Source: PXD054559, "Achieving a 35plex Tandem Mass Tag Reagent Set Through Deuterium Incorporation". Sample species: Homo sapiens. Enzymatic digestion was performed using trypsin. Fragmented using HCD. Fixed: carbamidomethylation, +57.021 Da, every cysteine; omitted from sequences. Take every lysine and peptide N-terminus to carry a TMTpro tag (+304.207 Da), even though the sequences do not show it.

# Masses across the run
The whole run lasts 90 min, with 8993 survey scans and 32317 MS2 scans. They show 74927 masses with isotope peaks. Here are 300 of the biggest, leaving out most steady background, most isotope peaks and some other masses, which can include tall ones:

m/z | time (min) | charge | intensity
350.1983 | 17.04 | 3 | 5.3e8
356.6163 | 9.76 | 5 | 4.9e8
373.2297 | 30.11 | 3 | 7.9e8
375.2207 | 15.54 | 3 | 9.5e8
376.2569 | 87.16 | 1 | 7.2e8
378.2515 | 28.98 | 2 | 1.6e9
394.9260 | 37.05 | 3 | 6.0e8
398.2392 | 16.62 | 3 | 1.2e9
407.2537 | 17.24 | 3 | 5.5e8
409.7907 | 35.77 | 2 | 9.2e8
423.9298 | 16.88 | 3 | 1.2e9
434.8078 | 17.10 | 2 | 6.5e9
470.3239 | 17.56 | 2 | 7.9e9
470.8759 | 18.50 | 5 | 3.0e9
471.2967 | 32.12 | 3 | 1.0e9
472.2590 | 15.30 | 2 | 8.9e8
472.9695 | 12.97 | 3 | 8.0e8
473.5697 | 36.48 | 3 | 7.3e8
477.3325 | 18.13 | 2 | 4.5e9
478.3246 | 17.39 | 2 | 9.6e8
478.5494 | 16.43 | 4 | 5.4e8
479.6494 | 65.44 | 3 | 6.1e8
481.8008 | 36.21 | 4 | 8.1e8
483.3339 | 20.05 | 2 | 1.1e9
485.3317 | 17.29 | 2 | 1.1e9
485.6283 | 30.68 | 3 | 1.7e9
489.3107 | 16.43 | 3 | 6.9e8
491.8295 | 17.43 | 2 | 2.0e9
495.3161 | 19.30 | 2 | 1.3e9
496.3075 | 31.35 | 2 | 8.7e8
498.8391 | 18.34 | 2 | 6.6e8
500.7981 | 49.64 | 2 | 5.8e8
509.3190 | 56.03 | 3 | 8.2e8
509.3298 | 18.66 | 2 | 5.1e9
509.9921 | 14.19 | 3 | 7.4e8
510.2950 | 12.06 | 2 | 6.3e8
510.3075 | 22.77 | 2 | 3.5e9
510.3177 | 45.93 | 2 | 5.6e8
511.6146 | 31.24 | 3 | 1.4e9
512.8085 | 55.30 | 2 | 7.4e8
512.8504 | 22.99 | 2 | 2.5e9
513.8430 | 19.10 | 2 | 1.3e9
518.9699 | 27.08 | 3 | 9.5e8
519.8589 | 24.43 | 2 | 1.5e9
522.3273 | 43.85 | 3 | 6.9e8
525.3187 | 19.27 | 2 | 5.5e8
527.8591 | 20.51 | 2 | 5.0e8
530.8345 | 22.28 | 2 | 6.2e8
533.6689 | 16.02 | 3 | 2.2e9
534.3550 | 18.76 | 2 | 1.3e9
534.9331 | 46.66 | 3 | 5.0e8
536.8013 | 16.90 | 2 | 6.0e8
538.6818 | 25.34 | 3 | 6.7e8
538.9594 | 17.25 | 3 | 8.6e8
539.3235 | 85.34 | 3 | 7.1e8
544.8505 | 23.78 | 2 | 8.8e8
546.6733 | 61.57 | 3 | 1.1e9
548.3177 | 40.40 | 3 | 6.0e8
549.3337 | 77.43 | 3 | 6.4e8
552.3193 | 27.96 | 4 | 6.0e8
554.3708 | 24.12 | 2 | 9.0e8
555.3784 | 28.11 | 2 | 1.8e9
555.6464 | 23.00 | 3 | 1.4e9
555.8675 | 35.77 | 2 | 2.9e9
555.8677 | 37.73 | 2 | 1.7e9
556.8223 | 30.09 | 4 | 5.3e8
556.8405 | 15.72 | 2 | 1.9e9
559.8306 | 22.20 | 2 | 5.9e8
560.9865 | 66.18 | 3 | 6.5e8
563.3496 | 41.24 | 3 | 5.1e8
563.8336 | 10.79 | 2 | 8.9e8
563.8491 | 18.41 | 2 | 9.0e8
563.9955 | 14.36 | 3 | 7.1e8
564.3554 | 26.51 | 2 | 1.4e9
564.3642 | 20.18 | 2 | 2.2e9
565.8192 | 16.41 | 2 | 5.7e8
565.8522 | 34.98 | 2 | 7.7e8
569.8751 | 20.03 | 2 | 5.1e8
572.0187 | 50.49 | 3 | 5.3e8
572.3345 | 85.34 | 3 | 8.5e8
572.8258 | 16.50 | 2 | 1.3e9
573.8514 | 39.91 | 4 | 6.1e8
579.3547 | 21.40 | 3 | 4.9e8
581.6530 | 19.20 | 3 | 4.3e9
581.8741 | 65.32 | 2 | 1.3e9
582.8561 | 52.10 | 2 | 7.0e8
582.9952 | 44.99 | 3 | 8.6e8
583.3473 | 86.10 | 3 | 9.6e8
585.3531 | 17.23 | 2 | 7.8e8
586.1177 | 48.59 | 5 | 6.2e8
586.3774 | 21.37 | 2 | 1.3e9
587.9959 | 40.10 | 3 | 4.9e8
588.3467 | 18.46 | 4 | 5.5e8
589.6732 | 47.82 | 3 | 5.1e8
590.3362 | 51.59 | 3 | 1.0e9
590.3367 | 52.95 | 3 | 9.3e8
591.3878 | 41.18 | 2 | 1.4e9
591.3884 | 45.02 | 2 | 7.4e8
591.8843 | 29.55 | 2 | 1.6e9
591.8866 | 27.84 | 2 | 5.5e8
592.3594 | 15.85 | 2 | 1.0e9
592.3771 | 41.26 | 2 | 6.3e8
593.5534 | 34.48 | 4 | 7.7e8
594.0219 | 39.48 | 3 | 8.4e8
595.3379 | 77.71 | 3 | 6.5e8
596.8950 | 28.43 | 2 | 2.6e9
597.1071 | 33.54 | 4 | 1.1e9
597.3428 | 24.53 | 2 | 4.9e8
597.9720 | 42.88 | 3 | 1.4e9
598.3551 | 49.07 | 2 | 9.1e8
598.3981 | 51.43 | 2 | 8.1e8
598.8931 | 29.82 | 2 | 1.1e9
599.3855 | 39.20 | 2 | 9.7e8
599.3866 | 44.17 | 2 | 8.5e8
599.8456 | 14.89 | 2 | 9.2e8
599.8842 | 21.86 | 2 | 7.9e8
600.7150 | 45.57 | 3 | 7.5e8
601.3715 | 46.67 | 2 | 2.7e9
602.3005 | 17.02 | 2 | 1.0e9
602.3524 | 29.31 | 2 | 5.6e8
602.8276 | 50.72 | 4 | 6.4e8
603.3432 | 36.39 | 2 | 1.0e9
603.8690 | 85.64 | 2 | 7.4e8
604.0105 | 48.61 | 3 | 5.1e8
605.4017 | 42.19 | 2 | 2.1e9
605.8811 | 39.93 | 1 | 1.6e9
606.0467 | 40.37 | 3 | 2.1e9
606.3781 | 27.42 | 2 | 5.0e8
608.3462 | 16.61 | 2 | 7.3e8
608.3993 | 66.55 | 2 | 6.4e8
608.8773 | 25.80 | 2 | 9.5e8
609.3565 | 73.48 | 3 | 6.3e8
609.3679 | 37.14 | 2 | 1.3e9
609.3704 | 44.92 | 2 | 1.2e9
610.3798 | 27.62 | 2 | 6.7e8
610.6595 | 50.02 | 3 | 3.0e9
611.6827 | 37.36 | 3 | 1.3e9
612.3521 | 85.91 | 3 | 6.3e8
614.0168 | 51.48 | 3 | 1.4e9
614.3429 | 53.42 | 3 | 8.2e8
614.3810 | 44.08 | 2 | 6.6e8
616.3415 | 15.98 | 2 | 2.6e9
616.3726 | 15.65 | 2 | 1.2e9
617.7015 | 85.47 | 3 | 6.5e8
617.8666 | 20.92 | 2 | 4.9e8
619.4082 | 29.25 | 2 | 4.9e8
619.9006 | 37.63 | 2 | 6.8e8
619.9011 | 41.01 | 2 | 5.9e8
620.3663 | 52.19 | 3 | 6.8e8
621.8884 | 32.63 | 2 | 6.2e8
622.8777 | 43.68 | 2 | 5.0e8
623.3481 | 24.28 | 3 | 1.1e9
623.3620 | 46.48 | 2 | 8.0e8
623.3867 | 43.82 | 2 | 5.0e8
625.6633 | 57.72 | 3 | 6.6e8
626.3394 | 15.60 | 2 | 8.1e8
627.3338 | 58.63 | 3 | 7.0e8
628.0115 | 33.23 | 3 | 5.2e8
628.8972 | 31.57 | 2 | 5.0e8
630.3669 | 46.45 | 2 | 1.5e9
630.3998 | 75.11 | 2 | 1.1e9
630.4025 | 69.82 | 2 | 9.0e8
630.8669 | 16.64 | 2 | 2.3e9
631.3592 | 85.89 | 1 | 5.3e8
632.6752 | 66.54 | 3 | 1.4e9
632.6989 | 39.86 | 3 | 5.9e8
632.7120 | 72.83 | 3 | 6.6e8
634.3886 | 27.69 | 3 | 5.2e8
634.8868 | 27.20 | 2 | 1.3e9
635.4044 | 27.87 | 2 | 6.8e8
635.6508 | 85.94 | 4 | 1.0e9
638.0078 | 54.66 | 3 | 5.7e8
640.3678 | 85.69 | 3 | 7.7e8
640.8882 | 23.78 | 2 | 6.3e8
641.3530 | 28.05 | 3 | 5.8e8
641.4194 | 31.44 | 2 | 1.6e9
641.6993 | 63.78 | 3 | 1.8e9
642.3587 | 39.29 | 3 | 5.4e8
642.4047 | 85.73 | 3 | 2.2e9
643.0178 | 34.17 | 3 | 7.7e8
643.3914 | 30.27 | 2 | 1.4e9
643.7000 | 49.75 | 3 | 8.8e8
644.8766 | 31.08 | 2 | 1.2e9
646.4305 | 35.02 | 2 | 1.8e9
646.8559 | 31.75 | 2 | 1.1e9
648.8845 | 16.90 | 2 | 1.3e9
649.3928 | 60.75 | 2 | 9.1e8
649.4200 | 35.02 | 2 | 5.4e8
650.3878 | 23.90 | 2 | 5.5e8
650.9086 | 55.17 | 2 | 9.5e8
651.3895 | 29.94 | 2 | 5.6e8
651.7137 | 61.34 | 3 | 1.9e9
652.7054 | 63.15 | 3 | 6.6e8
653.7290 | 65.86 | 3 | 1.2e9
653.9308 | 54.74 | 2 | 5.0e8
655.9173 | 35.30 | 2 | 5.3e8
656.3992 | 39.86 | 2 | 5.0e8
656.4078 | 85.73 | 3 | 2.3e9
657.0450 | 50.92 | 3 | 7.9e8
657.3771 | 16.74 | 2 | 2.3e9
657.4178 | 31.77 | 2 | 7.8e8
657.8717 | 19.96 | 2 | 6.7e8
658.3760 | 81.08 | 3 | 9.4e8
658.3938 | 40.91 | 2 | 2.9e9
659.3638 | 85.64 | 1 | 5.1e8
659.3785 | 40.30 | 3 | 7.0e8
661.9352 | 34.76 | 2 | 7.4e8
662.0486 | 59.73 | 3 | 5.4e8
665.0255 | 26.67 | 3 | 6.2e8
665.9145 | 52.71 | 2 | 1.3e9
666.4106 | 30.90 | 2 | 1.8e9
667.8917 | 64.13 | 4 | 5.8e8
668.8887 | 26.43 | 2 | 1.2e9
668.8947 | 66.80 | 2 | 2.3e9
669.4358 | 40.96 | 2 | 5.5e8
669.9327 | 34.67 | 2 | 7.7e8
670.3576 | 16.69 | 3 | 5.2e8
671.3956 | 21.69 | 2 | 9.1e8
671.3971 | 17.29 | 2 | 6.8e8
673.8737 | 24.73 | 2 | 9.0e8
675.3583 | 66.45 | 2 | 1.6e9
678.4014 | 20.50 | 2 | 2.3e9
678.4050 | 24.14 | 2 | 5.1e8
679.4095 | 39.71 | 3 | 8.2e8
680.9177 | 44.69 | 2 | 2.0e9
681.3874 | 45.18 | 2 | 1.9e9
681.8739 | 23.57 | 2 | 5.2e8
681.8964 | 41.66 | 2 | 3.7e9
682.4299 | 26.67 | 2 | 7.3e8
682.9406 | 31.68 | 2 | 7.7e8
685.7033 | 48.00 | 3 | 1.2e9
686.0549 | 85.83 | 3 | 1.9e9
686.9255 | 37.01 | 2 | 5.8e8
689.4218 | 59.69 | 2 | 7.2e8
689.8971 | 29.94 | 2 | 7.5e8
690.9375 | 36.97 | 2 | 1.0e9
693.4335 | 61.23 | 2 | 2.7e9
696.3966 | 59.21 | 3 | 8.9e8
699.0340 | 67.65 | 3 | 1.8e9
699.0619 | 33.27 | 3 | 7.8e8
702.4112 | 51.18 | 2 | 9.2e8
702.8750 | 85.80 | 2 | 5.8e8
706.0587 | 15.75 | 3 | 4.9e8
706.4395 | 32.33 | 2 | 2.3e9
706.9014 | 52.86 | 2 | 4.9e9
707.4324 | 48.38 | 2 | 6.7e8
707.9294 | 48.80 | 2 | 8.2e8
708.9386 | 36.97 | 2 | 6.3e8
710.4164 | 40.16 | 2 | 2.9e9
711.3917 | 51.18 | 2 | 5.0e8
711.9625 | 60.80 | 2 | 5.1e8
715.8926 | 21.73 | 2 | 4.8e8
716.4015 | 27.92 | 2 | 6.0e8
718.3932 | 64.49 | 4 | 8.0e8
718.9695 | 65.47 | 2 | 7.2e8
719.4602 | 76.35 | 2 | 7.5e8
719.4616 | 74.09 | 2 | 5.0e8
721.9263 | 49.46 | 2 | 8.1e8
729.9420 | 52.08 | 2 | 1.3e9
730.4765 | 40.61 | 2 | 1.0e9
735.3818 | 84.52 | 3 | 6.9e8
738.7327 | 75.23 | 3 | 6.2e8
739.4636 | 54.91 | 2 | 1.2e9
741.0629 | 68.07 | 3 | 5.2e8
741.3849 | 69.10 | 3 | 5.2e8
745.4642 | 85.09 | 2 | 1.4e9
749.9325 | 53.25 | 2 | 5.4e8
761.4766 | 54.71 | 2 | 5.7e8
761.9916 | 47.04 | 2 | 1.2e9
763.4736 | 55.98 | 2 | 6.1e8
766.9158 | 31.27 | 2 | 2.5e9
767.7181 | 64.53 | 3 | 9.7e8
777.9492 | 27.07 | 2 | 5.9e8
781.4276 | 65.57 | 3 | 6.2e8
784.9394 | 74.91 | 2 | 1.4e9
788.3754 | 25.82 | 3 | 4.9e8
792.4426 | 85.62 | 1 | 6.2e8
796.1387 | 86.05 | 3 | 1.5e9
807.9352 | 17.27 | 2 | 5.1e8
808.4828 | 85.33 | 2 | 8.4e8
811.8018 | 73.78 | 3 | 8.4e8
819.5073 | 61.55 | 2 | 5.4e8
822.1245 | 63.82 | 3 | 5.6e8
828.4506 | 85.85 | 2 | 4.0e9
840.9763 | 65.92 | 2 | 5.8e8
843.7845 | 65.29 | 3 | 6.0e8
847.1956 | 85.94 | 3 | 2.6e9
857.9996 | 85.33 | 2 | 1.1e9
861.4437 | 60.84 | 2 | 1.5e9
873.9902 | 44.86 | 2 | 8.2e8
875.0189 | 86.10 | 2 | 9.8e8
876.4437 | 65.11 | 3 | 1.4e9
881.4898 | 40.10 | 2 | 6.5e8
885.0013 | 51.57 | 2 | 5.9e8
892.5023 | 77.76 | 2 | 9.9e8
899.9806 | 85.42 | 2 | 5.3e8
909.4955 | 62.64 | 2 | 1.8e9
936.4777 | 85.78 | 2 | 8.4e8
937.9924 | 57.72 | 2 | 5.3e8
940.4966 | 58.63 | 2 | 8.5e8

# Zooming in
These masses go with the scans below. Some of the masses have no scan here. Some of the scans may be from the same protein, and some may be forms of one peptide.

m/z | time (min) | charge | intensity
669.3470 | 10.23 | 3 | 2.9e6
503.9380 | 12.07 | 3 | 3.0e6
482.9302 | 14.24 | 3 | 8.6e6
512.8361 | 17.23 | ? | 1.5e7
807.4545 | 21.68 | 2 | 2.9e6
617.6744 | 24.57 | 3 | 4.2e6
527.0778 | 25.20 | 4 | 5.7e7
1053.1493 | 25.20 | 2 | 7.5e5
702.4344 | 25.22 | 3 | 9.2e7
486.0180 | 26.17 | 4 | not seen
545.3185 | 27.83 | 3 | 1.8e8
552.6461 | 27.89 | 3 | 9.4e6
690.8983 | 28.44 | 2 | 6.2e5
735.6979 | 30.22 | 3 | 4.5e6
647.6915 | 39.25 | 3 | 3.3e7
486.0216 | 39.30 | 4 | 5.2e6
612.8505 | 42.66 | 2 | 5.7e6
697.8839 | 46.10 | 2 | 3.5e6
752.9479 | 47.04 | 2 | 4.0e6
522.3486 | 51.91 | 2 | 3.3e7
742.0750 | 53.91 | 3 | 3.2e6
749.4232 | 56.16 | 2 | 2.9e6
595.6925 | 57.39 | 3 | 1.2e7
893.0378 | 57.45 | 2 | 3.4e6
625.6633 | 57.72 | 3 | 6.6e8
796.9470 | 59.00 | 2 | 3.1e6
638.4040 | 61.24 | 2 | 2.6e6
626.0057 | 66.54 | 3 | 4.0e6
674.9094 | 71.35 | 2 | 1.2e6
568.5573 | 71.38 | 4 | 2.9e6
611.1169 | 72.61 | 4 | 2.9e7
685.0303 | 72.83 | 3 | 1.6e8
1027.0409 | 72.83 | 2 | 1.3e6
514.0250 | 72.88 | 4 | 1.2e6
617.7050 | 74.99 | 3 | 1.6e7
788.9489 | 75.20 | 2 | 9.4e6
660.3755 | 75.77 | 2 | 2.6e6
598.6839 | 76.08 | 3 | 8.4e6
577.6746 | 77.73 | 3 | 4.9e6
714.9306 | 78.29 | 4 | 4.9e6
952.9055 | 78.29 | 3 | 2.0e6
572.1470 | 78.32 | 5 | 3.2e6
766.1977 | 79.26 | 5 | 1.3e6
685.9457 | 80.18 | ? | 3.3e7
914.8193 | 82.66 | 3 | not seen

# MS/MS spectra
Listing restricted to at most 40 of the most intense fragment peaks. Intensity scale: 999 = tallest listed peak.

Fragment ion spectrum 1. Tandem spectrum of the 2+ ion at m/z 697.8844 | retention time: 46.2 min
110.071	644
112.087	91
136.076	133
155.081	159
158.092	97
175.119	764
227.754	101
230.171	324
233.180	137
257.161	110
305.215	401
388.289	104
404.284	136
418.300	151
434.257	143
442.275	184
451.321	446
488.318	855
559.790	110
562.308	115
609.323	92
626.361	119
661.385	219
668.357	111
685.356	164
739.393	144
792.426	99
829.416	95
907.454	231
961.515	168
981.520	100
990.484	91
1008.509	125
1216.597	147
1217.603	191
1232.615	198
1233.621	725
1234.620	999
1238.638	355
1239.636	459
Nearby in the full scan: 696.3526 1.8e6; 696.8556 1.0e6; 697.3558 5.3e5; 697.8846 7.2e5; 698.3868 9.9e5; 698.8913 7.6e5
Peaks accounted for: {"175.119": "y1", "488.318": "y4", "961.515": "y8", "434.257": "b1", "661.385": "b3", "792.426": "b4", "907.454": "b5", "1008.509": "b6", "158.092": "y1-NH3", "257.161": "y2-NH3", "990.484": "b6-H2O", "112.087": "imm(R-NH3)", "305.215": "cleaved tag"}
What it could be:
1) EQVMDTLVR (99%)
Source protein: Deoxyribonuclease-1-like 1 (DNASE1L1, P49184)

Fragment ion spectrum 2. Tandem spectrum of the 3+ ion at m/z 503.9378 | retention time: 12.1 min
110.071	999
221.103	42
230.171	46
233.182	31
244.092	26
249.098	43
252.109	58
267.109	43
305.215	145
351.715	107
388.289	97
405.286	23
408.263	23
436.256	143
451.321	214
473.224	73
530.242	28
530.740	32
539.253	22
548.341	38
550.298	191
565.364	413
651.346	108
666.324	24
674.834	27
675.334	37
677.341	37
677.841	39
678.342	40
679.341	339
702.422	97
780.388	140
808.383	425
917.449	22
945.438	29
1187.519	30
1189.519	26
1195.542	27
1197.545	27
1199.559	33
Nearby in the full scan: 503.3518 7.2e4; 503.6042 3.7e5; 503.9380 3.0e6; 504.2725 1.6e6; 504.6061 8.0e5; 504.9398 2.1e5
Peaks accounted for: {"451.321": "y1", "565.364": "y2", "702.422": "y3", "351.715": "y3++", "436.256": "b1", "550.298": "b2", "679.341": "b3", "808.383": "b4", "945.438": "b5", "473.224": "b5++", "530.242": "b6++", "548.341": "y2-NH3", "408.263": "a1", "651.346": "a3", "780.388": "a4", "917.449": "a5", "244.092": "int NE", "249.098": "int EH-H2O", "252.109": "int HN", "267.109": "int EH", "110.071": "imm(H)", "305.215": "cleaved tag", "530.740": "b6++ iso1"}
What it could be:
1) MNEEHNK (99%)
Source protein: Liprin-alpha-1 (PPFIA1, Q13136) (or a close relative)

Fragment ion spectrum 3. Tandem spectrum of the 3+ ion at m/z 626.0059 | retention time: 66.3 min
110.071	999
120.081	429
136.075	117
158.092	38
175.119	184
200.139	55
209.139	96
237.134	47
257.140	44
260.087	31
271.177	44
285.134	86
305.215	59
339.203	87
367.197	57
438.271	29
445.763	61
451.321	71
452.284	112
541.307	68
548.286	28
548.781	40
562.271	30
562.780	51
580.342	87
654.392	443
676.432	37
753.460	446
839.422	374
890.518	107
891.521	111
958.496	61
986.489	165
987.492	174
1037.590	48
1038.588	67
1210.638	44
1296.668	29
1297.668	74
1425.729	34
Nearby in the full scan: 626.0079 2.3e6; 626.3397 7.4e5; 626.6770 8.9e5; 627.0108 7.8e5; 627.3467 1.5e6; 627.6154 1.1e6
Peaks accounted for: {"175.119": "y1", "541.307": "y5", "654.392": "y6", "753.460": "y7", "890.518": "y8", "445.763": "y8++", "1037.590": "y9", "1296.668": "y12", "452.284": "b1", "580.342": "b2", "839.422": "b5", "986.489": "b6", "158.092": "y1-NH3", "271.177": "y2-NH3", "958.496": "a6", "209.139": "int HV-CO", "237.134": "int HV", "257.140": "int FH-CO", "260.087": "int SGD", "285.134": "int FH", "367.197": "int VIN[Ammonia-loss]G", "110.071": "imm(H)", "120.081": "imm(F)", "305.215": "cleaved tag", "891.521": "y8 iso1", "987.492": "b6 iso1"}
What it could be:
1) FQSGDFHVIN[Ammonia-loss]GVLR (70%)
2) anything else (30%)
Source protein: Exportin-2 (CSE1L, P55060), if the peptide is right

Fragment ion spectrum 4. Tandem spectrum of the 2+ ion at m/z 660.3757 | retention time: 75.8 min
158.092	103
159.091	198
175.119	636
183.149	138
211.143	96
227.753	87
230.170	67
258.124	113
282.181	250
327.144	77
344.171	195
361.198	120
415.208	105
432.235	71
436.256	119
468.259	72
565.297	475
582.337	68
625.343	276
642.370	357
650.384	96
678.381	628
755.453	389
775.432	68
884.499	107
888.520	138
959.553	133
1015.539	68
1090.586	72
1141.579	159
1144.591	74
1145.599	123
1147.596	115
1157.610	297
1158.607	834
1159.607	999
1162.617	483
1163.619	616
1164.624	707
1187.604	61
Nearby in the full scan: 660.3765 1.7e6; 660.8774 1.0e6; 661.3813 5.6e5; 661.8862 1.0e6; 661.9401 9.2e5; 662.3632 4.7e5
Peaks accounted for: {"175.119": "y1", "361.198": "y2", "432.235": "y3", "642.370": "y5", "755.453": "y6", "884.499": "y7", "436.256": "b1", "565.297": "b2", "678.381": "b3", "775.432": "b4", "888.520": "b5", "959.553": "b6", "158.092": "y1-NH3", "344.171": "y2-NH3", "415.208": "y3-NH3", "625.343": "y5-NH3", "650.384": "a3", "183.149": "int IP-CO", "211.143": "int IP", "258.124": "int AW", "282.181": "int PIA", "468.259": "int PIAW", "159.091": "imm(W)"}
What it could be:
1) MEIPIAWR (99%)
Source protein: Serine/threonine-protein kinase SMG1 (SMG1, Q96Q15)

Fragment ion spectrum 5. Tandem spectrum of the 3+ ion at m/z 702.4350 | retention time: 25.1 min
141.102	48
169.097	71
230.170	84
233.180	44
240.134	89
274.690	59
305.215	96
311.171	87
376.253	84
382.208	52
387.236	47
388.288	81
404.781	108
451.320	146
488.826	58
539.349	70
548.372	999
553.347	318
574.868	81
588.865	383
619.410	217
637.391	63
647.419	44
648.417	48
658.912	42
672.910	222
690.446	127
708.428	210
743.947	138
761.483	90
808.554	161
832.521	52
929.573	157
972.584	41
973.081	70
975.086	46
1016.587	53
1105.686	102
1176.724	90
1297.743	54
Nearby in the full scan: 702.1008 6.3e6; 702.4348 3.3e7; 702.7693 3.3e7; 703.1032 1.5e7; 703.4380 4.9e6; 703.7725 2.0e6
Peaks accounted for: {"451.320": "y1", "548.372": "y2", "274.690": "y2++", "619.410": "y3", "690.446": "y4", "761.483": "y5", "832.521": "y6", "929.573": "y7", "1297.743": "y11", "376.253": "b1", "808.554": "b2", "404.781": "b2++", "488.826": "b4++", "1105.686": "b5", "553.347": "b5++", "1176.724": "b6", "588.865": "b6++", "637.391": "b7++", "672.910": "b8++", "708.428": "b9++", "743.947": "b10++", "141.102": "int PA-CO", "169.097": "int PA", "240.134": "int APA", "311.171": "int APAA", "382.208": "int PAAAA", "305.215": "cleaved tag"}
What it could be:
1) AKPAEAPAAAAPK (99%)
Source protein: Dihydrolipoyllysine-residue succinyltransferase component of 2-oxoglutarate dehydrogenase complex, mitochondrial (DLST, P36957)

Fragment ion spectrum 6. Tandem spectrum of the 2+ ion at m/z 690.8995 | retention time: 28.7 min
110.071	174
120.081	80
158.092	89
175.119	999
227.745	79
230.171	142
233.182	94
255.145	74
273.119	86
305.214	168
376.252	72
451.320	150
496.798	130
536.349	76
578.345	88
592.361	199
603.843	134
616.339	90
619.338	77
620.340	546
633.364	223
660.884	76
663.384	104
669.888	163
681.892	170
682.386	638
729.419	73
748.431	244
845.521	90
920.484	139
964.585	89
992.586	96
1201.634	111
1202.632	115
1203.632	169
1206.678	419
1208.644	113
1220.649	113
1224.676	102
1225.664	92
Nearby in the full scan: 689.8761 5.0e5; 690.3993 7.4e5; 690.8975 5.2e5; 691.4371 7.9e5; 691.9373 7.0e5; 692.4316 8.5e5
Peaks accounted for: {"175.119": "y1", "748.431": "y6", "920.484": "y8", "633.364": "b3", "845.521": "b5", "992.586": "b6", "496.798": "b6++", "1206.678": "b8", "603.843": "b8++", "158.092": "y1-NH3", "273.119": "y2-NH3", "616.339": "b3-NH3", "729.419": "b4-NH3", "964.585": "a6", "681.892": "precursor-H2O++", "682.386": "precursor-NH3++", "120.081": "imm(F)", "305.214": "cleaved tag"}
What it could be:
1) RGDIVFVDR (95%)
Source protein: Serine palmitoyltransferase 1 (SPTLC1, O15269)

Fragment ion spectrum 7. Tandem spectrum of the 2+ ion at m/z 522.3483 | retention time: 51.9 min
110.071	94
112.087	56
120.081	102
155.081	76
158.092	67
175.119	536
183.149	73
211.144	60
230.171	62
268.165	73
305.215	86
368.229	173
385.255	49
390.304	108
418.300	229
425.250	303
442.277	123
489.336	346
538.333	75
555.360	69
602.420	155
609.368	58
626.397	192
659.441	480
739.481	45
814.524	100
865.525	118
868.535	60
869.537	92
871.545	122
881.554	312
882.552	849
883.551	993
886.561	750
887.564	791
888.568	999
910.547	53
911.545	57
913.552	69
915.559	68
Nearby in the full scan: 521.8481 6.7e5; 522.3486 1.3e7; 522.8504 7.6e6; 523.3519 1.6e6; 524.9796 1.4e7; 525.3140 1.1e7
Peaks accounted for: {"175.119": "y1", "385.255": "y3", "442.277": "y4", "555.360": "y5", "626.397": "y6", "418.300": "b1", "489.336": "b2", "602.420": "b3", "659.441": "b4", "158.092": "y1-NH3", "368.229": "y3-NH3", "425.250": "y4-NH3", "538.333": "y5-NH3", "609.368": "y6-NH3", "390.304": "a1", "268.165": "int IGP", "112.087": "imm(R-NH3)", "305.215": "cleaved tag"}
What it could be:
1) IAIGPLR (99%)
Source protein: Serine/threonine-protein kinase SMG1 (SMG1, Q96Q15)

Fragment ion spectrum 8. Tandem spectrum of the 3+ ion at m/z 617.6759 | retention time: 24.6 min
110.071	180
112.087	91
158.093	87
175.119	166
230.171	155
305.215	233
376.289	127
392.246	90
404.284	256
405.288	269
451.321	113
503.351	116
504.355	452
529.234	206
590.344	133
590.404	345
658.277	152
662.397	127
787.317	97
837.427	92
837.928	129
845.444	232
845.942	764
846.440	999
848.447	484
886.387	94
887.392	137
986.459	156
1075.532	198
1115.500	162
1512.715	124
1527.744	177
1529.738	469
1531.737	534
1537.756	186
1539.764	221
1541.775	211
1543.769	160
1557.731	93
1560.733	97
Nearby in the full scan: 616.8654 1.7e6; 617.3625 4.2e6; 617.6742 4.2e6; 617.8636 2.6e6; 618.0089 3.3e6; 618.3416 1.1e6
Peaks accounted for: {"175.119": "y1", "529.234": "y5", "658.277": "y6", "787.317": "y7", "886.387": "y8", "158.093": "y1-NH3", "112.087": "imm(R-NH3)", "305.215": "cleaved tag"}
What it could be:
1) KEVVEEAEN[Ammonia-loss]GR (35%)
2) anything else (65%)
Source protein: Prothymosin alpha (PTMA, P06454), if the peptide is right

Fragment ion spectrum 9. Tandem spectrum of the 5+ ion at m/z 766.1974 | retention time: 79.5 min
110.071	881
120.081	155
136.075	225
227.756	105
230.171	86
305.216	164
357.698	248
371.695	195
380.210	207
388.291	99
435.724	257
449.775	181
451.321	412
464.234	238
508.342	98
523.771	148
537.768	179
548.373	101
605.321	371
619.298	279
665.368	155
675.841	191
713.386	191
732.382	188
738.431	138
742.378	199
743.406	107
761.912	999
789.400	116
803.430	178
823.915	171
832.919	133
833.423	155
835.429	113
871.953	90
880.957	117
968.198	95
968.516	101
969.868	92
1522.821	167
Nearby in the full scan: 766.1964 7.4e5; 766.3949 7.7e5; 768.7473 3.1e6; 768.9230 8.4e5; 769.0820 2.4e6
Peaks accounted for: {"451.321": "y1", "449.775": "y4++", "713.386": "y9++", "1522.821": "y10", "761.912": "y10++", "835.429": "y11++", "605.321": "b3", "742.378": "b4", "371.695": "b4++", "435.724": "b5++", "464.234": "b6++", "537.768": "b7++", "619.298": "b8++", "675.841": "b9++", "732.382": "b10++", "789.400": "b11++", "832.919": "b12++", "833.423": "b19+++", "803.430": "y11-CH4SO++", "823.915": "b12-H2O++", "880.957": "b13-NH3++", "110.071": "imm(H)", "120.081": "imm(F)", "136.075": "imm(Y)", "305.216": "cleaved tag"}
What it could be:
1) ANDHQGFYLLNSIIEHM[Oxidation]PPESVDQYRK as its M+1 isotope (99%)
Source protein: Exportin-2 (CSE1L, P55060)

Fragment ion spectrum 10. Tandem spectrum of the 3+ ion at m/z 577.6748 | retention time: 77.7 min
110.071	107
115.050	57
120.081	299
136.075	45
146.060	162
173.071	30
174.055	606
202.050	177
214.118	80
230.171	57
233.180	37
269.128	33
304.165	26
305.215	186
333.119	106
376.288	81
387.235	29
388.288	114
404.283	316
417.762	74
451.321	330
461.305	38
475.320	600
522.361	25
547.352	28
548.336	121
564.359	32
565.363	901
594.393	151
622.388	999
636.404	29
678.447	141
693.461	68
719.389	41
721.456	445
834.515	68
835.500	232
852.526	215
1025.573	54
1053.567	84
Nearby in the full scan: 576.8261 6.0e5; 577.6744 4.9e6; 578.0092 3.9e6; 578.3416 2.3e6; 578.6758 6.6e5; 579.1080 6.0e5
Peaks accounted for: {"451.321": "y1", "565.363": "y2", "678.447": "y3", "404.283": "b1", "475.320": "b2", "622.388": "b3", "721.456": "b4", "835.500": "b5", "1053.567": "b6", "547.352": "y2-H2O", "548.336": "y2-NH3", "376.288": "a1", "594.393": "a3", "693.461": "a4", "1025.573": "a6", "214.118": "int VN", "333.119": "int NW[Dioxidation]", "120.081": "imm(F)", "305.215": "cleaved tag"}
What it could be:
1) VAFVNW[Dioxidation]INK (90%)
Source protein: Plastin-1 (PLS1, Q14651)

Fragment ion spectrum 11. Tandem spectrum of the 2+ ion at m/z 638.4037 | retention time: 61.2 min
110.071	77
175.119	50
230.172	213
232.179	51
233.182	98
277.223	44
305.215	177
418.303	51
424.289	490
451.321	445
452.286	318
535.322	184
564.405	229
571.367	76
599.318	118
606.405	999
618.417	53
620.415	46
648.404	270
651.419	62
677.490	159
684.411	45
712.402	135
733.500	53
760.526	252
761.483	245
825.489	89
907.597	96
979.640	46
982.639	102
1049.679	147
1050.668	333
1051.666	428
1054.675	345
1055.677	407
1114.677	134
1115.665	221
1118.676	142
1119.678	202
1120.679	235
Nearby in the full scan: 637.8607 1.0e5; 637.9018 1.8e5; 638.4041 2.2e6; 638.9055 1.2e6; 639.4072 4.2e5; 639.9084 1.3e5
Peaks accounted for: no assignments
What it could be: no peptide assigned

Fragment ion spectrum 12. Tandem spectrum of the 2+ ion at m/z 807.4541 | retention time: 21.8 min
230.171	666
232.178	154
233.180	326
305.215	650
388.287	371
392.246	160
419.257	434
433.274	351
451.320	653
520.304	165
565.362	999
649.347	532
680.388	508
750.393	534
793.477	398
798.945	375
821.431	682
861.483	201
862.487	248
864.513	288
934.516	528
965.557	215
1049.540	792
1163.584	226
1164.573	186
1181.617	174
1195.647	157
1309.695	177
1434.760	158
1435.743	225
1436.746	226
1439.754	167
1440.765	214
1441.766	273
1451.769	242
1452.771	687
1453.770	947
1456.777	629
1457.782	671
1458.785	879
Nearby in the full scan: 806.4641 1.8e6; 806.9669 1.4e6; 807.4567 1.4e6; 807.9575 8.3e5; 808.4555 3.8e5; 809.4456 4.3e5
Peaks accounted for: {"451.320": "y1", "565.362": "y2", "680.388": "y3", "793.477": "y4", "864.513": "y5", "965.557": "y6", "1195.647": "y8", "419.257": "b1", "520.304": "b2", "649.347": "b3", "750.393": "b4", "821.431": "b5", "934.516": "b6", "1049.540": "b7", "1163.584": "b8", "798.945": "precursor-NH3++", "305.215": "cleaved tag"}
What it could be:
1) NTETALDNK (99%)
Source protein: Histone-lysine N-methyltransferase EZH2 (EZH2, Q15910)

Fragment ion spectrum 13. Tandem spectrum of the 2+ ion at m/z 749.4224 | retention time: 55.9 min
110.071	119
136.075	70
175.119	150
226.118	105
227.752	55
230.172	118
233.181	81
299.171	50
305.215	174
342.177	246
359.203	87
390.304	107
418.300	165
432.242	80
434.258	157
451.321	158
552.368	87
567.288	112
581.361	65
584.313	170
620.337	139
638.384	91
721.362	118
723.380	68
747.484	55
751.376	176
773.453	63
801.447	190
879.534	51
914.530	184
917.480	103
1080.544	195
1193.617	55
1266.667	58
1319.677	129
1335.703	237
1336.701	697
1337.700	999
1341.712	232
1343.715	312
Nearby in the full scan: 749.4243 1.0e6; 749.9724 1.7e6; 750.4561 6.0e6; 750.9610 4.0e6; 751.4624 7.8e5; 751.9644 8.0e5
Peaks accounted for: {"175.119": "y1", "359.203": "y3", "584.313": "y5", "917.480": "y8", "1080.544": "y9", "418.300": "b1", "581.361": "b2", "638.384": "b3", "801.447": "b4", "914.530": "b5", "342.177": "y3-NH3", "567.288": "y5-NH3", "390.304": "a1", "773.453": "a4", "136.075": "imm(Y)", "305.215": "cleaved tag"}
What it could be:
1) LYGYLPQPSR (99%)
Source protein: Matrix metalloproteinase-15 (MMP15, P51511)

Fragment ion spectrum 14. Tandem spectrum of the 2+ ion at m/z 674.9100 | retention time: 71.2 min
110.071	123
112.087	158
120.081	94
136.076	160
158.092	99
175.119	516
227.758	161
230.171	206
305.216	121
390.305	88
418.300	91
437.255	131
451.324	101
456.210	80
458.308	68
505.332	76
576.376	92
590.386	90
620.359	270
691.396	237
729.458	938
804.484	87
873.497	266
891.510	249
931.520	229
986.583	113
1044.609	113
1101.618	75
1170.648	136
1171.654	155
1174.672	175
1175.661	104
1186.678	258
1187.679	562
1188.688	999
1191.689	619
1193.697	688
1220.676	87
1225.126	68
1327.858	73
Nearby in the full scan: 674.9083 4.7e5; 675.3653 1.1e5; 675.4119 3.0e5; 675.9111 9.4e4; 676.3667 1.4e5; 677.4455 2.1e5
Peaks accounted for: {"175.119": "y1", "458.308": "y4", "729.458": "y7", "931.520": "y9", "418.300": "b1", "505.332": "b2", "620.359": "b3", "691.396": "b4", "804.484": "b5", "891.510": "b6", "158.092": "y1-NH3", "873.497": "b6-H2O", "986.583": "b7-H2O", "390.305": "a1", "112.087": "imm(R-NH3)", "305.216": "cleaved tag"}
What it could be:
1) LSDAISIIGR (99%)
Source protein: Exportin-2 (CSE1L, P55060)

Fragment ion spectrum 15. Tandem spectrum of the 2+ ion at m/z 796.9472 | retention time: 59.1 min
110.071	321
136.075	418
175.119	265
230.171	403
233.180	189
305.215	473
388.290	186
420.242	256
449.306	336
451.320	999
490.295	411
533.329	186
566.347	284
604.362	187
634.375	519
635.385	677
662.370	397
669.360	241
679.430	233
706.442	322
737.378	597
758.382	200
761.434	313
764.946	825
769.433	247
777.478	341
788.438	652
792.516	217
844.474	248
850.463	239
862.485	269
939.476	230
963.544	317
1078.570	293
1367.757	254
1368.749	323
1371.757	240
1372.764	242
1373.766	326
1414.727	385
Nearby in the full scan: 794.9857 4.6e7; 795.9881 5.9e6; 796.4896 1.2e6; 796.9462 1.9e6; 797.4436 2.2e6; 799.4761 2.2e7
Peaks accounted for: {"451.320": "y1", "566.347": "y2", "679.430": "y3", "792.516": "y4", "737.378": "b4-CH4SO", "850.463": "b5-CH4SO", "963.544": "b6-CH4SO", "1078.570": "b7-CH4SO", "764.946": "precursor-CH4SO++", "788.438": "precursor-NH3++", "305.215": "cleaved tag"}
What it could be:
1) M[Oxidation]SFDIIDK (99%)
Source protein: SURP and G-patch domain-containing protein 2 (SUGP2, Q8IX01)

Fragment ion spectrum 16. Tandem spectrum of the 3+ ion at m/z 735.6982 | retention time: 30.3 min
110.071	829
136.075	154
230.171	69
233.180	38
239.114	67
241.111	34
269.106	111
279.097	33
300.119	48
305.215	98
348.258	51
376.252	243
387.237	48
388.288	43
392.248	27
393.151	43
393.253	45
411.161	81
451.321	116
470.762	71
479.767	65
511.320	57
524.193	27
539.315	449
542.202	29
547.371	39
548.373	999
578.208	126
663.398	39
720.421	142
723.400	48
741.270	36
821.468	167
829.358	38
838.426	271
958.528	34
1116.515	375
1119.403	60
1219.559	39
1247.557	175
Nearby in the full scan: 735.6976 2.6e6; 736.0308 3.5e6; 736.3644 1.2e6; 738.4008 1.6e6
Peaks accounted for: {"451.321": "y1", "548.373": "y2", "663.398": "y3", "720.421": "y4", "821.468": "y5", "958.528": "y6", "479.767": "y6++", "376.252": "b1", "539.315": "b2", "723.400": "b4", "838.426": "b5", "1116.515": "b7", "1247.557": "b8", "829.358": "b12++", "470.762": "y6-H2O++", "348.258": "a1", "511.320": "a2", "1219.559": "a8", "239.114": "int HT", "241.111": "int MH-CO", "269.106": "int MH", "279.097": "int DY", "300.119": "int PSD", "411.161": "int HTGD", "578.208": "int PSDYD", "110.071": "imm(H)", "136.075": "imm(Y)", "305.215": "cleaved tag"}
What it could be:
1) AYPSDYDMHTGDPK (99%)
Source protein: Eukaryotic translation initiation factor 3 subunit L (EIF3L, Q9Y262)

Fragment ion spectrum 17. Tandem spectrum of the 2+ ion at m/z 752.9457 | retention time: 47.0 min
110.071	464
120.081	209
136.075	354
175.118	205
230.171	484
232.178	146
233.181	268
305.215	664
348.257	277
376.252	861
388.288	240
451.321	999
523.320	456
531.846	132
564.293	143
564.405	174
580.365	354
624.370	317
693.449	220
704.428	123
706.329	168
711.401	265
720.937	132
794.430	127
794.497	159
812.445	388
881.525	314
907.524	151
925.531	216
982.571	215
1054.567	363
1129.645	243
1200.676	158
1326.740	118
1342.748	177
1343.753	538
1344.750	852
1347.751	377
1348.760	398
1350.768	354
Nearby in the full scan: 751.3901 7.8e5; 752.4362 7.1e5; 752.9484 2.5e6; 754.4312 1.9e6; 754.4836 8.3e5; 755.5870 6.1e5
Peaks accounted for: {"451.321": "y1", "580.365": "y2", "693.449": "y3", "794.497": "y4", "881.525": "y5", "982.571": "y6", "1129.645": "y7", "376.252": "b1", "523.320": "b2", "624.370": "b3", "711.401": "b4", "812.445": "b5", "925.531": "b6", "1054.567": "b7", "794.430": "b5-H2O", "907.524": "b6-H2O", "348.257": "a1", "120.081": "imm(F)", "305.215": "cleaved tag"}
What it could be:
1) AFTSTLEK (99%)
Source protein: Isoform 2 of Uncharacterized protein KIAA2013 (KIAA2013, Q8IYS2-2) (or a close relative)

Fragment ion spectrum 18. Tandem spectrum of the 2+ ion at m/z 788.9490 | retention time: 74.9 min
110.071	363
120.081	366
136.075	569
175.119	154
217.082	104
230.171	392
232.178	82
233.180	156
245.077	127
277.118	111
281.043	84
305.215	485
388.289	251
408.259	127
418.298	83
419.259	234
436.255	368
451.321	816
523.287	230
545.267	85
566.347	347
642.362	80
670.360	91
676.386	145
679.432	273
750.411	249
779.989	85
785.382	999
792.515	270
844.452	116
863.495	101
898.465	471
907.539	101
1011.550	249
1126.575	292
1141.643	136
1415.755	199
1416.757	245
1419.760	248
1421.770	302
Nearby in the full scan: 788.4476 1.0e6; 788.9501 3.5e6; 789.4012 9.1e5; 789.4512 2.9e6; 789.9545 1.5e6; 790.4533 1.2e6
Relative to scan 15, this peptide measures about 16.00 Da lighter. The peaks in common include that scan's y1, y2, y3 and y4.
Peaks accounted for: {"451.321": "y1", "566.347": "y2", "679.432": "y3", "792.515": "y4", "907.539": "y5", "1141.643": "y7", "436.255": "b1", "523.287": "b2", "670.360": "b3", "785.382": "b4", "898.465": "b5", "1011.550": "b6", "1126.575": "b7", "408.259": "a1", "642.362": "a3", "120.081": "imm(F)", "305.215": "cleaved tag"}
What it could be:
1) MSFDIIDK (99%)
Source protein: SURP and G-patch domain-containing protein 2 (SUGP2, Q8IX01)

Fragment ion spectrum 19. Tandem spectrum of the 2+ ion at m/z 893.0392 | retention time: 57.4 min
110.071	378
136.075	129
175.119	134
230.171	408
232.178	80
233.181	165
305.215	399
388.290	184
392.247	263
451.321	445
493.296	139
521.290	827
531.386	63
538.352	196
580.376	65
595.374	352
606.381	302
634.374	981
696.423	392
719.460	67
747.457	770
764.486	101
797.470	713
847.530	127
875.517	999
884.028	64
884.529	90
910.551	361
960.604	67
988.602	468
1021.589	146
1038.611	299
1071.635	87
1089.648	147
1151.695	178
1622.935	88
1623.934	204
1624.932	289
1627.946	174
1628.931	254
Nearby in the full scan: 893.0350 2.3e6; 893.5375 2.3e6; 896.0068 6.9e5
Peaks accounted for: {"451.321": "y1", "538.352": "y2", "595.374": "y3", "696.423": "y4", "797.470": "y5", "910.551": "y6", "1038.611": "y7", "1151.695": "y8", "392.247": "b1", "521.290": "b2", "634.374": "b3", "747.457": "b4", "875.517": "b5", "988.602": "b6", "1089.648": "b7", "1021.589": "y7-NH3", "1071.635": "b7-H2O", "493.296": "a2", "606.381": "a3", "719.460": "a4", "960.604": "a6", "884.028": "precursor-H2O++", "884.529": "precursor-NH3++", "305.215": "cleaved tag"}
What it could be:
1) SEIIQITTGSK (99%)
Source protein: DNA repair protein RAD51 homolog 1 (RAD51, Q06609)

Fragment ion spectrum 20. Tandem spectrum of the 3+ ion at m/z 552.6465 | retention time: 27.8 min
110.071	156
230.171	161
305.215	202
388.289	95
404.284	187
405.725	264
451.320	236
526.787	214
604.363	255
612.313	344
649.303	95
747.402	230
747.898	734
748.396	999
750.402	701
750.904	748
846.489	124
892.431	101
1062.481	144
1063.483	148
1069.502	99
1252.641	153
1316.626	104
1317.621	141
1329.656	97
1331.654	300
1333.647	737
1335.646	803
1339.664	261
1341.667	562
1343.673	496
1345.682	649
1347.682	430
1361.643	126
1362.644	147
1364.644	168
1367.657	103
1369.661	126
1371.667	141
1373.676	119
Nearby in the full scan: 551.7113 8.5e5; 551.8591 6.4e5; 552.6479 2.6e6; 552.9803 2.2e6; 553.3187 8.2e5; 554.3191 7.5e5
Peaks accounted for: no assignments
What it could be: no confident match

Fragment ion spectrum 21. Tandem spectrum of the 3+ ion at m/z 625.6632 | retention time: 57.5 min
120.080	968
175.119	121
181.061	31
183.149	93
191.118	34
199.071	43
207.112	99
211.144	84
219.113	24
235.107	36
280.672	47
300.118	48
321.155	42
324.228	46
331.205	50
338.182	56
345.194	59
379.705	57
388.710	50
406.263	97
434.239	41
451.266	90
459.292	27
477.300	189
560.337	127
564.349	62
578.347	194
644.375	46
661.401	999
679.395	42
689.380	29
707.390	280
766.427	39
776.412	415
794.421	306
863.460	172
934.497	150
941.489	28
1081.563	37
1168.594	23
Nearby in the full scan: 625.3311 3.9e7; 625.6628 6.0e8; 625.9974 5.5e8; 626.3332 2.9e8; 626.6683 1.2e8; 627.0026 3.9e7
Peaks accounted for: no assignments
What it could be: not identified

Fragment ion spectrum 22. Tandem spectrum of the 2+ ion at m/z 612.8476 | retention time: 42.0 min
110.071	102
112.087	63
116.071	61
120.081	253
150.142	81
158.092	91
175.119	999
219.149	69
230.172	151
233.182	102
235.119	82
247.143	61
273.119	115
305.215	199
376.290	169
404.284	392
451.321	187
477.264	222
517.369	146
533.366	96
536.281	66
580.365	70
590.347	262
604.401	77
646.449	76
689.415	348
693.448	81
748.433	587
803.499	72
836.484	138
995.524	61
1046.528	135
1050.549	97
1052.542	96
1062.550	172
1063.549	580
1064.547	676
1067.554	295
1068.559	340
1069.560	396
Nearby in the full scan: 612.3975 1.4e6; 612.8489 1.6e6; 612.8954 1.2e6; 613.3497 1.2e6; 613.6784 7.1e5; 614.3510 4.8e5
Relative to scan 6, the neutral mass is about 156.10 Da lighter. Shared peaks include scan 6's y1 and y6. Shifted by that mass: scan 6's b3 to 477.264 (b2 here), b5 to 689.415 (b4 here), b6 to 836.484 (b5 here).
Peaks accounted for: {"175.119": "y1", "536.281": "y4", "748.433": "y6", "477.264": "b2", "590.347": "b3", "689.415": "b4", "836.484": "b5", "158.092": "y1-NH3", "273.119": "y2-NH3", "112.087": "imm(R-NH3)", "120.081": "imm(F)", "305.215": "cleaved tag"}
What it could be:
1) GDIVFVDR (99%)
Source protein: Serine palmitoyltransferase 1 (SPTLC1, O15269)

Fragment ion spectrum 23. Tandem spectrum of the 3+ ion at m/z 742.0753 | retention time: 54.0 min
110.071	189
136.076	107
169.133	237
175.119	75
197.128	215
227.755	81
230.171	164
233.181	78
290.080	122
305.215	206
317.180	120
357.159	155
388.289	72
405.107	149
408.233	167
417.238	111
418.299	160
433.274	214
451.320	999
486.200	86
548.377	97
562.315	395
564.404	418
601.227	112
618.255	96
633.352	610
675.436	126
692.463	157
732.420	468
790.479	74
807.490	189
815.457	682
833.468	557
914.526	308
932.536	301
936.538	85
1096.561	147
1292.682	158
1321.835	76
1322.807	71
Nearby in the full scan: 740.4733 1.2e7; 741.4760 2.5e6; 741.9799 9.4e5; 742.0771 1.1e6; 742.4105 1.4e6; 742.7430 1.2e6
Peaks accounted for: {"451.320": "y1", "564.404": "y2", "692.463": "y3", "807.490": "y4", "936.538": "y5", "1096.561": "y6", "1292.682": "y8", "433.274": "b1", "562.315": "b2", "633.352": "b3", "732.420": "b4", "833.468": "b5", "932.536": "b6", "675.436": "y3-NH3", "815.457": "b5-H2O", "914.526": "b6-H2O", "169.133": "int VP-CO", "197.128": "int VP", "290.080": "int CE", "357.159": "int PVC", "405.107": "int CED", "486.200": "int PVCE", "601.227": "int PVCED", "305.215": "cleaved tag"}
What it could be:
1) QEAVTVPVCEDQLK (99%)
Source protein: Serine/threonine-protein kinase SMG1 (SMG1, Q96Q15)

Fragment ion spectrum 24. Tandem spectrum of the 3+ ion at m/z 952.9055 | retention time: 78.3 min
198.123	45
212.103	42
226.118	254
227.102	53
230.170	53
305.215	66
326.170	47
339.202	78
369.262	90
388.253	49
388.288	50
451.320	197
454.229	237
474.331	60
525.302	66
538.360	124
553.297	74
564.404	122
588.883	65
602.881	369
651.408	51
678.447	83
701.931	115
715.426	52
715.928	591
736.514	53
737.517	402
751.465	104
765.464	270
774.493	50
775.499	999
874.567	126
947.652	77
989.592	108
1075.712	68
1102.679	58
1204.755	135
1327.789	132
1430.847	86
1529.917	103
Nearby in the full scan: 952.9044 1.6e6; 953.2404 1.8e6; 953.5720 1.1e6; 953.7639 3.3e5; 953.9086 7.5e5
Peaks accounted for: {"451.320": "y1", "564.404": "y2", "678.447": "y3", "775.499": "y4", "388.253": "y4++", "874.567": "y5", "989.592": "y6", "1102.679": "y7", "1327.789": "y9", "737.517": "b1", "369.262": "b1++", "947.652": "b3", "474.331": "b3++", "1075.712": "b4", "538.360": "b4++", "1204.755": "b5", "602.881": "b5++", "651.408": "b6++", "1430.847": "b7", "715.928": "b7++", "1529.917": "b8", "765.464": "b8++", "198.123": "int PQ-CO", "212.103": "int PN", "226.118": "int PQ", "227.102": "int EP", "326.170": "int PEV", "339.202": "int PIQ", "454.229": "int EVPQ", "553.297": "int PQIDV", "305.215": "cleaved tag"}
What it could be:
1) KPIQEPEVPQIDVPNLK (99%)
Source protein: RalA-binding protein 1 (RALBP1, Q15311)

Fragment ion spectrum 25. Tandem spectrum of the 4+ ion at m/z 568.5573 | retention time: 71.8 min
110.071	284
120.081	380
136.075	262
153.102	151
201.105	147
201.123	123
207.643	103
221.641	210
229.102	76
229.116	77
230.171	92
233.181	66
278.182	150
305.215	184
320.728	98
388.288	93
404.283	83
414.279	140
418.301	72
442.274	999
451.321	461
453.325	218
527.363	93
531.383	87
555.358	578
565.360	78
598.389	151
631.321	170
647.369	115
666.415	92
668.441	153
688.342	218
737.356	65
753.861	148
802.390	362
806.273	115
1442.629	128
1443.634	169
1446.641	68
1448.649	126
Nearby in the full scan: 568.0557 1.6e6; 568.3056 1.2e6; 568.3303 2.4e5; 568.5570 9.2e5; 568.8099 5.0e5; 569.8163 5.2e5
Peaks accounted for: {"451.321": "y1", "598.389": "y2", "631.321": "y8++", "688.342": "y9++", "753.861": "y10++", "802.390": "y11++", "442.274": "b1", "221.641": "b1++", "555.358": "b2", "278.182": "b2++", "668.441": "b3", "737.356": "b10++", "414.279": "a1", "527.363": "a2", "201.105": "int PM-CO", "201.123": "int SL", "229.102": "int PM", "110.071": "imm(H)", "120.081": "imm(F)", "305.215": "cleaved tag"}
What it could be:
1) HLIPMNPNDDSLFK and a sodium ion in place of a proton (+21.982 Da), position not fixed by the fragments (90%)
Source protein: Plastin-1 (PLS1, Q14651)

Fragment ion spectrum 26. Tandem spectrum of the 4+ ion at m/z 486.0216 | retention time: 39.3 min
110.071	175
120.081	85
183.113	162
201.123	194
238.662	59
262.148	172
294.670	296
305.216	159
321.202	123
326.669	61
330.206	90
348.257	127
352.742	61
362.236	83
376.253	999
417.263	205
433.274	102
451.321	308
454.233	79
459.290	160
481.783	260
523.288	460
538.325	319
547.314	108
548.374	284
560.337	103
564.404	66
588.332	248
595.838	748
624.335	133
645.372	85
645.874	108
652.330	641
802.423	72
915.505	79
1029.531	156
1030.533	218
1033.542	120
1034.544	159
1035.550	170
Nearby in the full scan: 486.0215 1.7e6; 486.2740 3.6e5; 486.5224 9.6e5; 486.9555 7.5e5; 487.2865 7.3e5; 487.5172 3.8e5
Peaks accounted for: {"451.321": "y1", "548.374": "y2", "352.742": "y3++", "417.263": "y4++", "481.783": "y5++", "538.325": "y6++", "595.838": "y7++", "645.372": "y8++", "376.253": "b1", "523.288": "b2", "652.330": "b3", "459.290": "b2-CH4SO", "588.332": "b3-CH4SO", "802.423": "b5-CH4SO", "348.257": "a1", "624.335": "a3", "305.216": "cleaved tag", "645.874": "y8++ iso1"}
What it could be:
1) AM[Oxidation]EVDIEERPK (99%)
Source protein: Nucleolar protein 16 (NOP16, Q9Y3C1)

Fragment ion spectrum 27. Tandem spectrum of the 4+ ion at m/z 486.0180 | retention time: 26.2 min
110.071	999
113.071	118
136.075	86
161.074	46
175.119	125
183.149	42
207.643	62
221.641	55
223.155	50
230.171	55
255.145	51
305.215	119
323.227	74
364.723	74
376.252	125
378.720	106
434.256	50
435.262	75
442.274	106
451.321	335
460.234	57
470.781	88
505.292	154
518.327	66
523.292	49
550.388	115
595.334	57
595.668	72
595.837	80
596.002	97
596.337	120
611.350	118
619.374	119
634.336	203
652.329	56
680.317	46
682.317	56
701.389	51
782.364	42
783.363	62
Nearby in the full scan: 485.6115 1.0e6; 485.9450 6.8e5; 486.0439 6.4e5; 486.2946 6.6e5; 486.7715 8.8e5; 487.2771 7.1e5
Same precursor as scan 26, but 13 min earlier. Shared peaks include scan 26's b1, b2, b3, y1 and y7++.
Peaks accounted for: {"451.321": "y1", "595.837": "y7++", "376.252": "b1", "523.292": "b2", "652.329": "b3", "701.389": "y9-NH3++", "305.215": "cleaved tag"}
What it could be:
1) AM[Oxidation]EVDIEERPK (90%)
Source protein: Nucleolar protein 16 (NOP16, Q9Y3C1)

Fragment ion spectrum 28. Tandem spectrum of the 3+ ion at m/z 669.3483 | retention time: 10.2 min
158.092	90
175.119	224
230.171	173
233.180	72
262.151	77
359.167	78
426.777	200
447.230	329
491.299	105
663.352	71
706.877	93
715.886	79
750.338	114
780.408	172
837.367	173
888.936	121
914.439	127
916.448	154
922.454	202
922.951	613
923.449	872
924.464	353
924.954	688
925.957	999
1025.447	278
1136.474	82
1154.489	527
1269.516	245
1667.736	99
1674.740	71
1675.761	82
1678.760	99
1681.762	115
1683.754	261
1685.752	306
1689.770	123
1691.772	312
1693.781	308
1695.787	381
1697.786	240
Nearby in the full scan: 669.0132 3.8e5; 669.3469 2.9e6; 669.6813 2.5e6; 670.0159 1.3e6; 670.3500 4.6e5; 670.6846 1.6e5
Peaks accounted for: {"175.119": "y1", "262.151": "y2", "447.230": "y4", "750.338": "y7", "837.367": "y8", "1025.447": "y10", "1154.489": "y11", "1269.516": "y12", "426.777": "b2++", "491.299": "b3++", "715.886": "b8++", "780.408": "b9++", "158.092": "y1-NH3", "359.167": "y3-NH3", "1136.474": "y11-H2O", "706.877": "b8-H2O++"}
What it could be:
1) KDETSSSSEANSR (99%)
Source protein: Histone-lysine N-methyltransferase EZH2 (EZH2, Q15910)

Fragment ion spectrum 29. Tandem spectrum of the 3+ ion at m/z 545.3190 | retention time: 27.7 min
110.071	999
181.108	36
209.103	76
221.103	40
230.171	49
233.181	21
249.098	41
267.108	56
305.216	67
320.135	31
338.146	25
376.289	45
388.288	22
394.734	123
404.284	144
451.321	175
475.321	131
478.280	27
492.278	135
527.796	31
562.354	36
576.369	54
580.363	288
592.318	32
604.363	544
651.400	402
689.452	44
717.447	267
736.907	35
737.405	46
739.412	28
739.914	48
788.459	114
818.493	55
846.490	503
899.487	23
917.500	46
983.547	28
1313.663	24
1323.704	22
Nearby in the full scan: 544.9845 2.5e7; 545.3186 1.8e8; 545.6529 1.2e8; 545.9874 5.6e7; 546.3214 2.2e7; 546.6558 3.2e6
Peaks accounted for: {"451.321": "y1", "580.363": "y2", "651.400": "y3", "788.459": "y4", "394.734": "y4++", "917.500": "y5", "404.284": "b1", "475.321": "b2", "604.363": "b3", "717.447": "b4", "846.490": "b5", "983.547": "b6", "492.278": "b6++", "527.796": "b7++", "592.318": "b8++", "562.354": "y2-H2O", "899.487": "y5-H2O", "376.289": "a1", "576.369": "a3", "689.452": "a4", "818.493": "a5", "181.108": "int HA-CO", "209.103": "int HA", "249.098": "int EH-H2O", "267.108": "int EH", "320.135": "int EHA-H2O", "338.146": "int EHA", "110.071": "imm(H)", "305.216": "cleaved tag"}
What it could be:
1) VAEIEHAEK (99%)
Source protein: T-complex protein 1 subunit beta (CCT2, P78371)

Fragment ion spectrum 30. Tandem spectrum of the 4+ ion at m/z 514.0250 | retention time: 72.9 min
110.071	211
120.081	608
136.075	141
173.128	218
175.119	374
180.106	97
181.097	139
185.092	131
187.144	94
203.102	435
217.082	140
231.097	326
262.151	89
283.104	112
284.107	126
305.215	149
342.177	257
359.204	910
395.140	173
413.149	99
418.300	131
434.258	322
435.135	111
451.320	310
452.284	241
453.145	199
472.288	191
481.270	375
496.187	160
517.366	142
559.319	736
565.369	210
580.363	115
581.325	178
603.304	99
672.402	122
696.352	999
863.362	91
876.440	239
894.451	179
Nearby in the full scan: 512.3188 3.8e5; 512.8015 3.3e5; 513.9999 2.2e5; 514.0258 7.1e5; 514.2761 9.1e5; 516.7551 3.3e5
Peaks accounted for: {"175.119": "y1", "262.151": "y2", "359.204": "y3", "180.106": "y3++", "472.288": "y4", "559.319": "y5", "672.402": "y6", "434.258": "b1", "581.325": "b2", "696.352": "b3", "894.451": "b5", "342.177": "y3-NH3", "876.440": "b5-H2O", "185.092": "int PS", "217.082": "int TD", "120.081": "imm(F)", "305.215": "cleaved tag"}
What it could be:
1) EFDPTITDASLSLPSR (99%)
Source protein: Caldesmon (CALD1, Q05682)

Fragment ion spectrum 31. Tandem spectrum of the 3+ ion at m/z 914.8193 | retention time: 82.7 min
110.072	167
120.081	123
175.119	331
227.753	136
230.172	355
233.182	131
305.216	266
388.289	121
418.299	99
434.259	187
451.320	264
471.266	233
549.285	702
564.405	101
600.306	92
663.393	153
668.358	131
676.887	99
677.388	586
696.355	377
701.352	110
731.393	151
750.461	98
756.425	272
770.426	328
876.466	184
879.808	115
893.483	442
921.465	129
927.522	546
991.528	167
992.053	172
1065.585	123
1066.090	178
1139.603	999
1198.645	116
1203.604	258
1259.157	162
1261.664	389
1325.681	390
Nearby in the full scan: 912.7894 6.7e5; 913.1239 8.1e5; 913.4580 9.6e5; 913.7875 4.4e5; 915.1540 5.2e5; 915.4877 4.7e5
Peaks accounted for: {"175.119": "y1", "991.528": "y8", "1203.604": "y10", "434.259": "b1", "549.285": "b2", "696.355": "b3", "921.465": "b5", "677.388": "b6++", "770.426": "b7++", "876.466": "b9++", "471.266": "y4-CH4SO", "927.522": "y8-CH4SO", "1139.603": "y10-CH4SO", "1325.681": "y11-CH4SO", "668.358": "a3", "893.483": "precursor-CH4SO+++", "120.081": "imm(F)", "305.216": "cleaved tag"}
What it could be:
1) EDFPQKWPDLLTEM[Oxidation]VNR (99%)
Source protein: Exportin-2 (CSE1L, P55060)

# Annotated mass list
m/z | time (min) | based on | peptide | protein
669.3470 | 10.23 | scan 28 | KDETSSSSEANSR | EZH2
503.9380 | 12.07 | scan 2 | MNEEHNK | PPFIA1 (or a close relative)
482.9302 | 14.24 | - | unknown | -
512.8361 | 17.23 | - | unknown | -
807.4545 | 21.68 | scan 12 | NTETALDNK | EZH2
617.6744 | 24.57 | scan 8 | KEVVEEAEN[Ammonia-loss]GR (only a guess) | PTMA, if the peptide is right
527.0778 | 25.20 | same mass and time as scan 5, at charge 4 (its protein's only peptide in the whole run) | AKPAEAPAAAAPK | DLST (rests on one peptide)
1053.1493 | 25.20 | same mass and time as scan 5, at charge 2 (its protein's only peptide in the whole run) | AKPAEAPAAAAPK | DLST (rests on one peptide)
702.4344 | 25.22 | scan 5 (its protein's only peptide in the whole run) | AKPAEAPAAAAPK | DLST (rests on one peptide)
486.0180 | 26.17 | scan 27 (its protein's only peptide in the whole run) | AM[Oxidation]EVDIEERPK | NOP16 (rests on one peptide)
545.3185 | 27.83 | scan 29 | VAEIEHAEK | CCT2
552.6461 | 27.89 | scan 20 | unknown | -
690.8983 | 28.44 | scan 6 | RGDIVFVDR | SPTLC1
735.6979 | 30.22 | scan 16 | AYPSDYDMHTGDPK | EIF3L
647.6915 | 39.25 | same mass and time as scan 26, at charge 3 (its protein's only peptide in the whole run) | AM[Oxidation]EVDIEERPK | NOP16 (rests on one peptide)
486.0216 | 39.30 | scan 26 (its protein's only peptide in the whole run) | AM[Oxidation]EVDIEERPK | NOP16 (rests on one peptide)
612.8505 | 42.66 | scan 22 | GDIVFVDR | SPTLC1
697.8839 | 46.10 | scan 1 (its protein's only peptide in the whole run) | EQVMDTLVR | DNASE1L1 (rests on one peptide)
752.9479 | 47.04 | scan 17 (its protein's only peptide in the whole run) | AFTSTLEK | Isoform 2 of Uncharacterized protein KIAA2013 (Q8IYS2-2) (or a close relative) (rests on one peptide)
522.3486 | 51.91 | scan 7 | IAIGPLR | SMG1
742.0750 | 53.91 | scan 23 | QEAVTVPVCEDQLK | SMG1
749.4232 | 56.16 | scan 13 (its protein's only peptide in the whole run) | LYGYLPQPSR | MMP15 (rests on one peptide)
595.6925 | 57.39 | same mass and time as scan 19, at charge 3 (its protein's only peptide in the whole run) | SEIIQITTGSK | RAD51 (rests on one peptide)
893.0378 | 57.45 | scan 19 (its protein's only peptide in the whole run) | SEIIQITTGSK | RAD51 (rests on one peptide)
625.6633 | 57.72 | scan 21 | unknown | -
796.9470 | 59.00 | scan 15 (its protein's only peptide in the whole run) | M[Oxidation]SFDIIDK | SUGP2 (rests on one peptide)
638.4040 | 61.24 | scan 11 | unknown | -
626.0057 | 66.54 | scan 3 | FQSGDFHVIN[Ammonia-loss]GVLR (uncertain) | CSE1L, if the peptide is right
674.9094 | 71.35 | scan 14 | LSDAISIIGR | CSE1L
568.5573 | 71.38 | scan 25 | HLIPMNPNDDSLFK plus a sodium ion in place of a proton (+21.982 Da), site not determined | PLS1
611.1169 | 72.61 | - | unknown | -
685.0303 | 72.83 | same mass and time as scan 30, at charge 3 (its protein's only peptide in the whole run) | EFDPTITDASLSLPSR | CALD1 (rests on one peptide)
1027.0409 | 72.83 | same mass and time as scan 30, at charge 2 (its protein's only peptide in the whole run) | EFDPTITDASLSLPSR | CALD1 (rests on one peptide)
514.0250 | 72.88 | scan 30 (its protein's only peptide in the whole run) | EFDPTITDASLSLPSR | CALD1 (rests on one peptide)
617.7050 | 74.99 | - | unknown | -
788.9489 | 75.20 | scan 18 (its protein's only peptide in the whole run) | MSFDIIDK | SUGP2 (rests on one peptide)
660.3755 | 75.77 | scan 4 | MEIPIAWR | SMG1
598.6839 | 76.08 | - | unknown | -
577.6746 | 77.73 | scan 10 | VAFVNW[Dioxidation]INK | PLS1
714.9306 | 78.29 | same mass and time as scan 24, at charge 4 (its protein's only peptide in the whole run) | KPIQEPEVPQIDVPNLK | RALBP1 (rests on one peptide)
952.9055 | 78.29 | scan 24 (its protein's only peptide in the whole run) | KPIQEPEVPQIDVPNLK | RALBP1 (rests on one peptide)
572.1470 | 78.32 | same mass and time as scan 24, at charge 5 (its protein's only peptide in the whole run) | KPIQEPEVPQIDVPNLK | RALBP1 (rests on one peptide)
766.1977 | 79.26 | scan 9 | ANDHQGFYLLNSIIEHM[Oxidation]PPESVDQYRK as its M+1 isotope | CSE1L
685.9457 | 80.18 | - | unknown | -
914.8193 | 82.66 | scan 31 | EDFPQKWPDLLTEM[Oxidation]VNR | CSE1L

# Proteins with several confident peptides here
- Scans 4, 7 and 23: 3 peptides of Serine/threonine-protein kinase SMG1 (SMG1, Q96Q15). These scans cover residues 1330-1336, 2730-2743 and 2985-2992 of its 3661 residues.
- Scans 6 and 22: 2 peptides of Serine palmitoyltransferase 1 (SPTLC1, O15269). These scans cover residues 181-189 of its 473 residues.
- Scans 9, 14 and 31: 3 peptides of Exportin-2 (CSE1L, P55060). These scans cover residues 111-137 and 742-768 of its 971 residues. Scan 3 may belong here too.
- Scans 10 and 25: 2 peptides of Plastin-1 (PLS1, Q14651). These scans cover residues 126-134 and 144-157 of its 629 residues.
- Scans 12 and 28: 2 peptides of Histone-lysine N-methyltransferase EZH2 (EZH2, Q15910). These scans cover residues 310-318 and 401-413 of its 746 residues.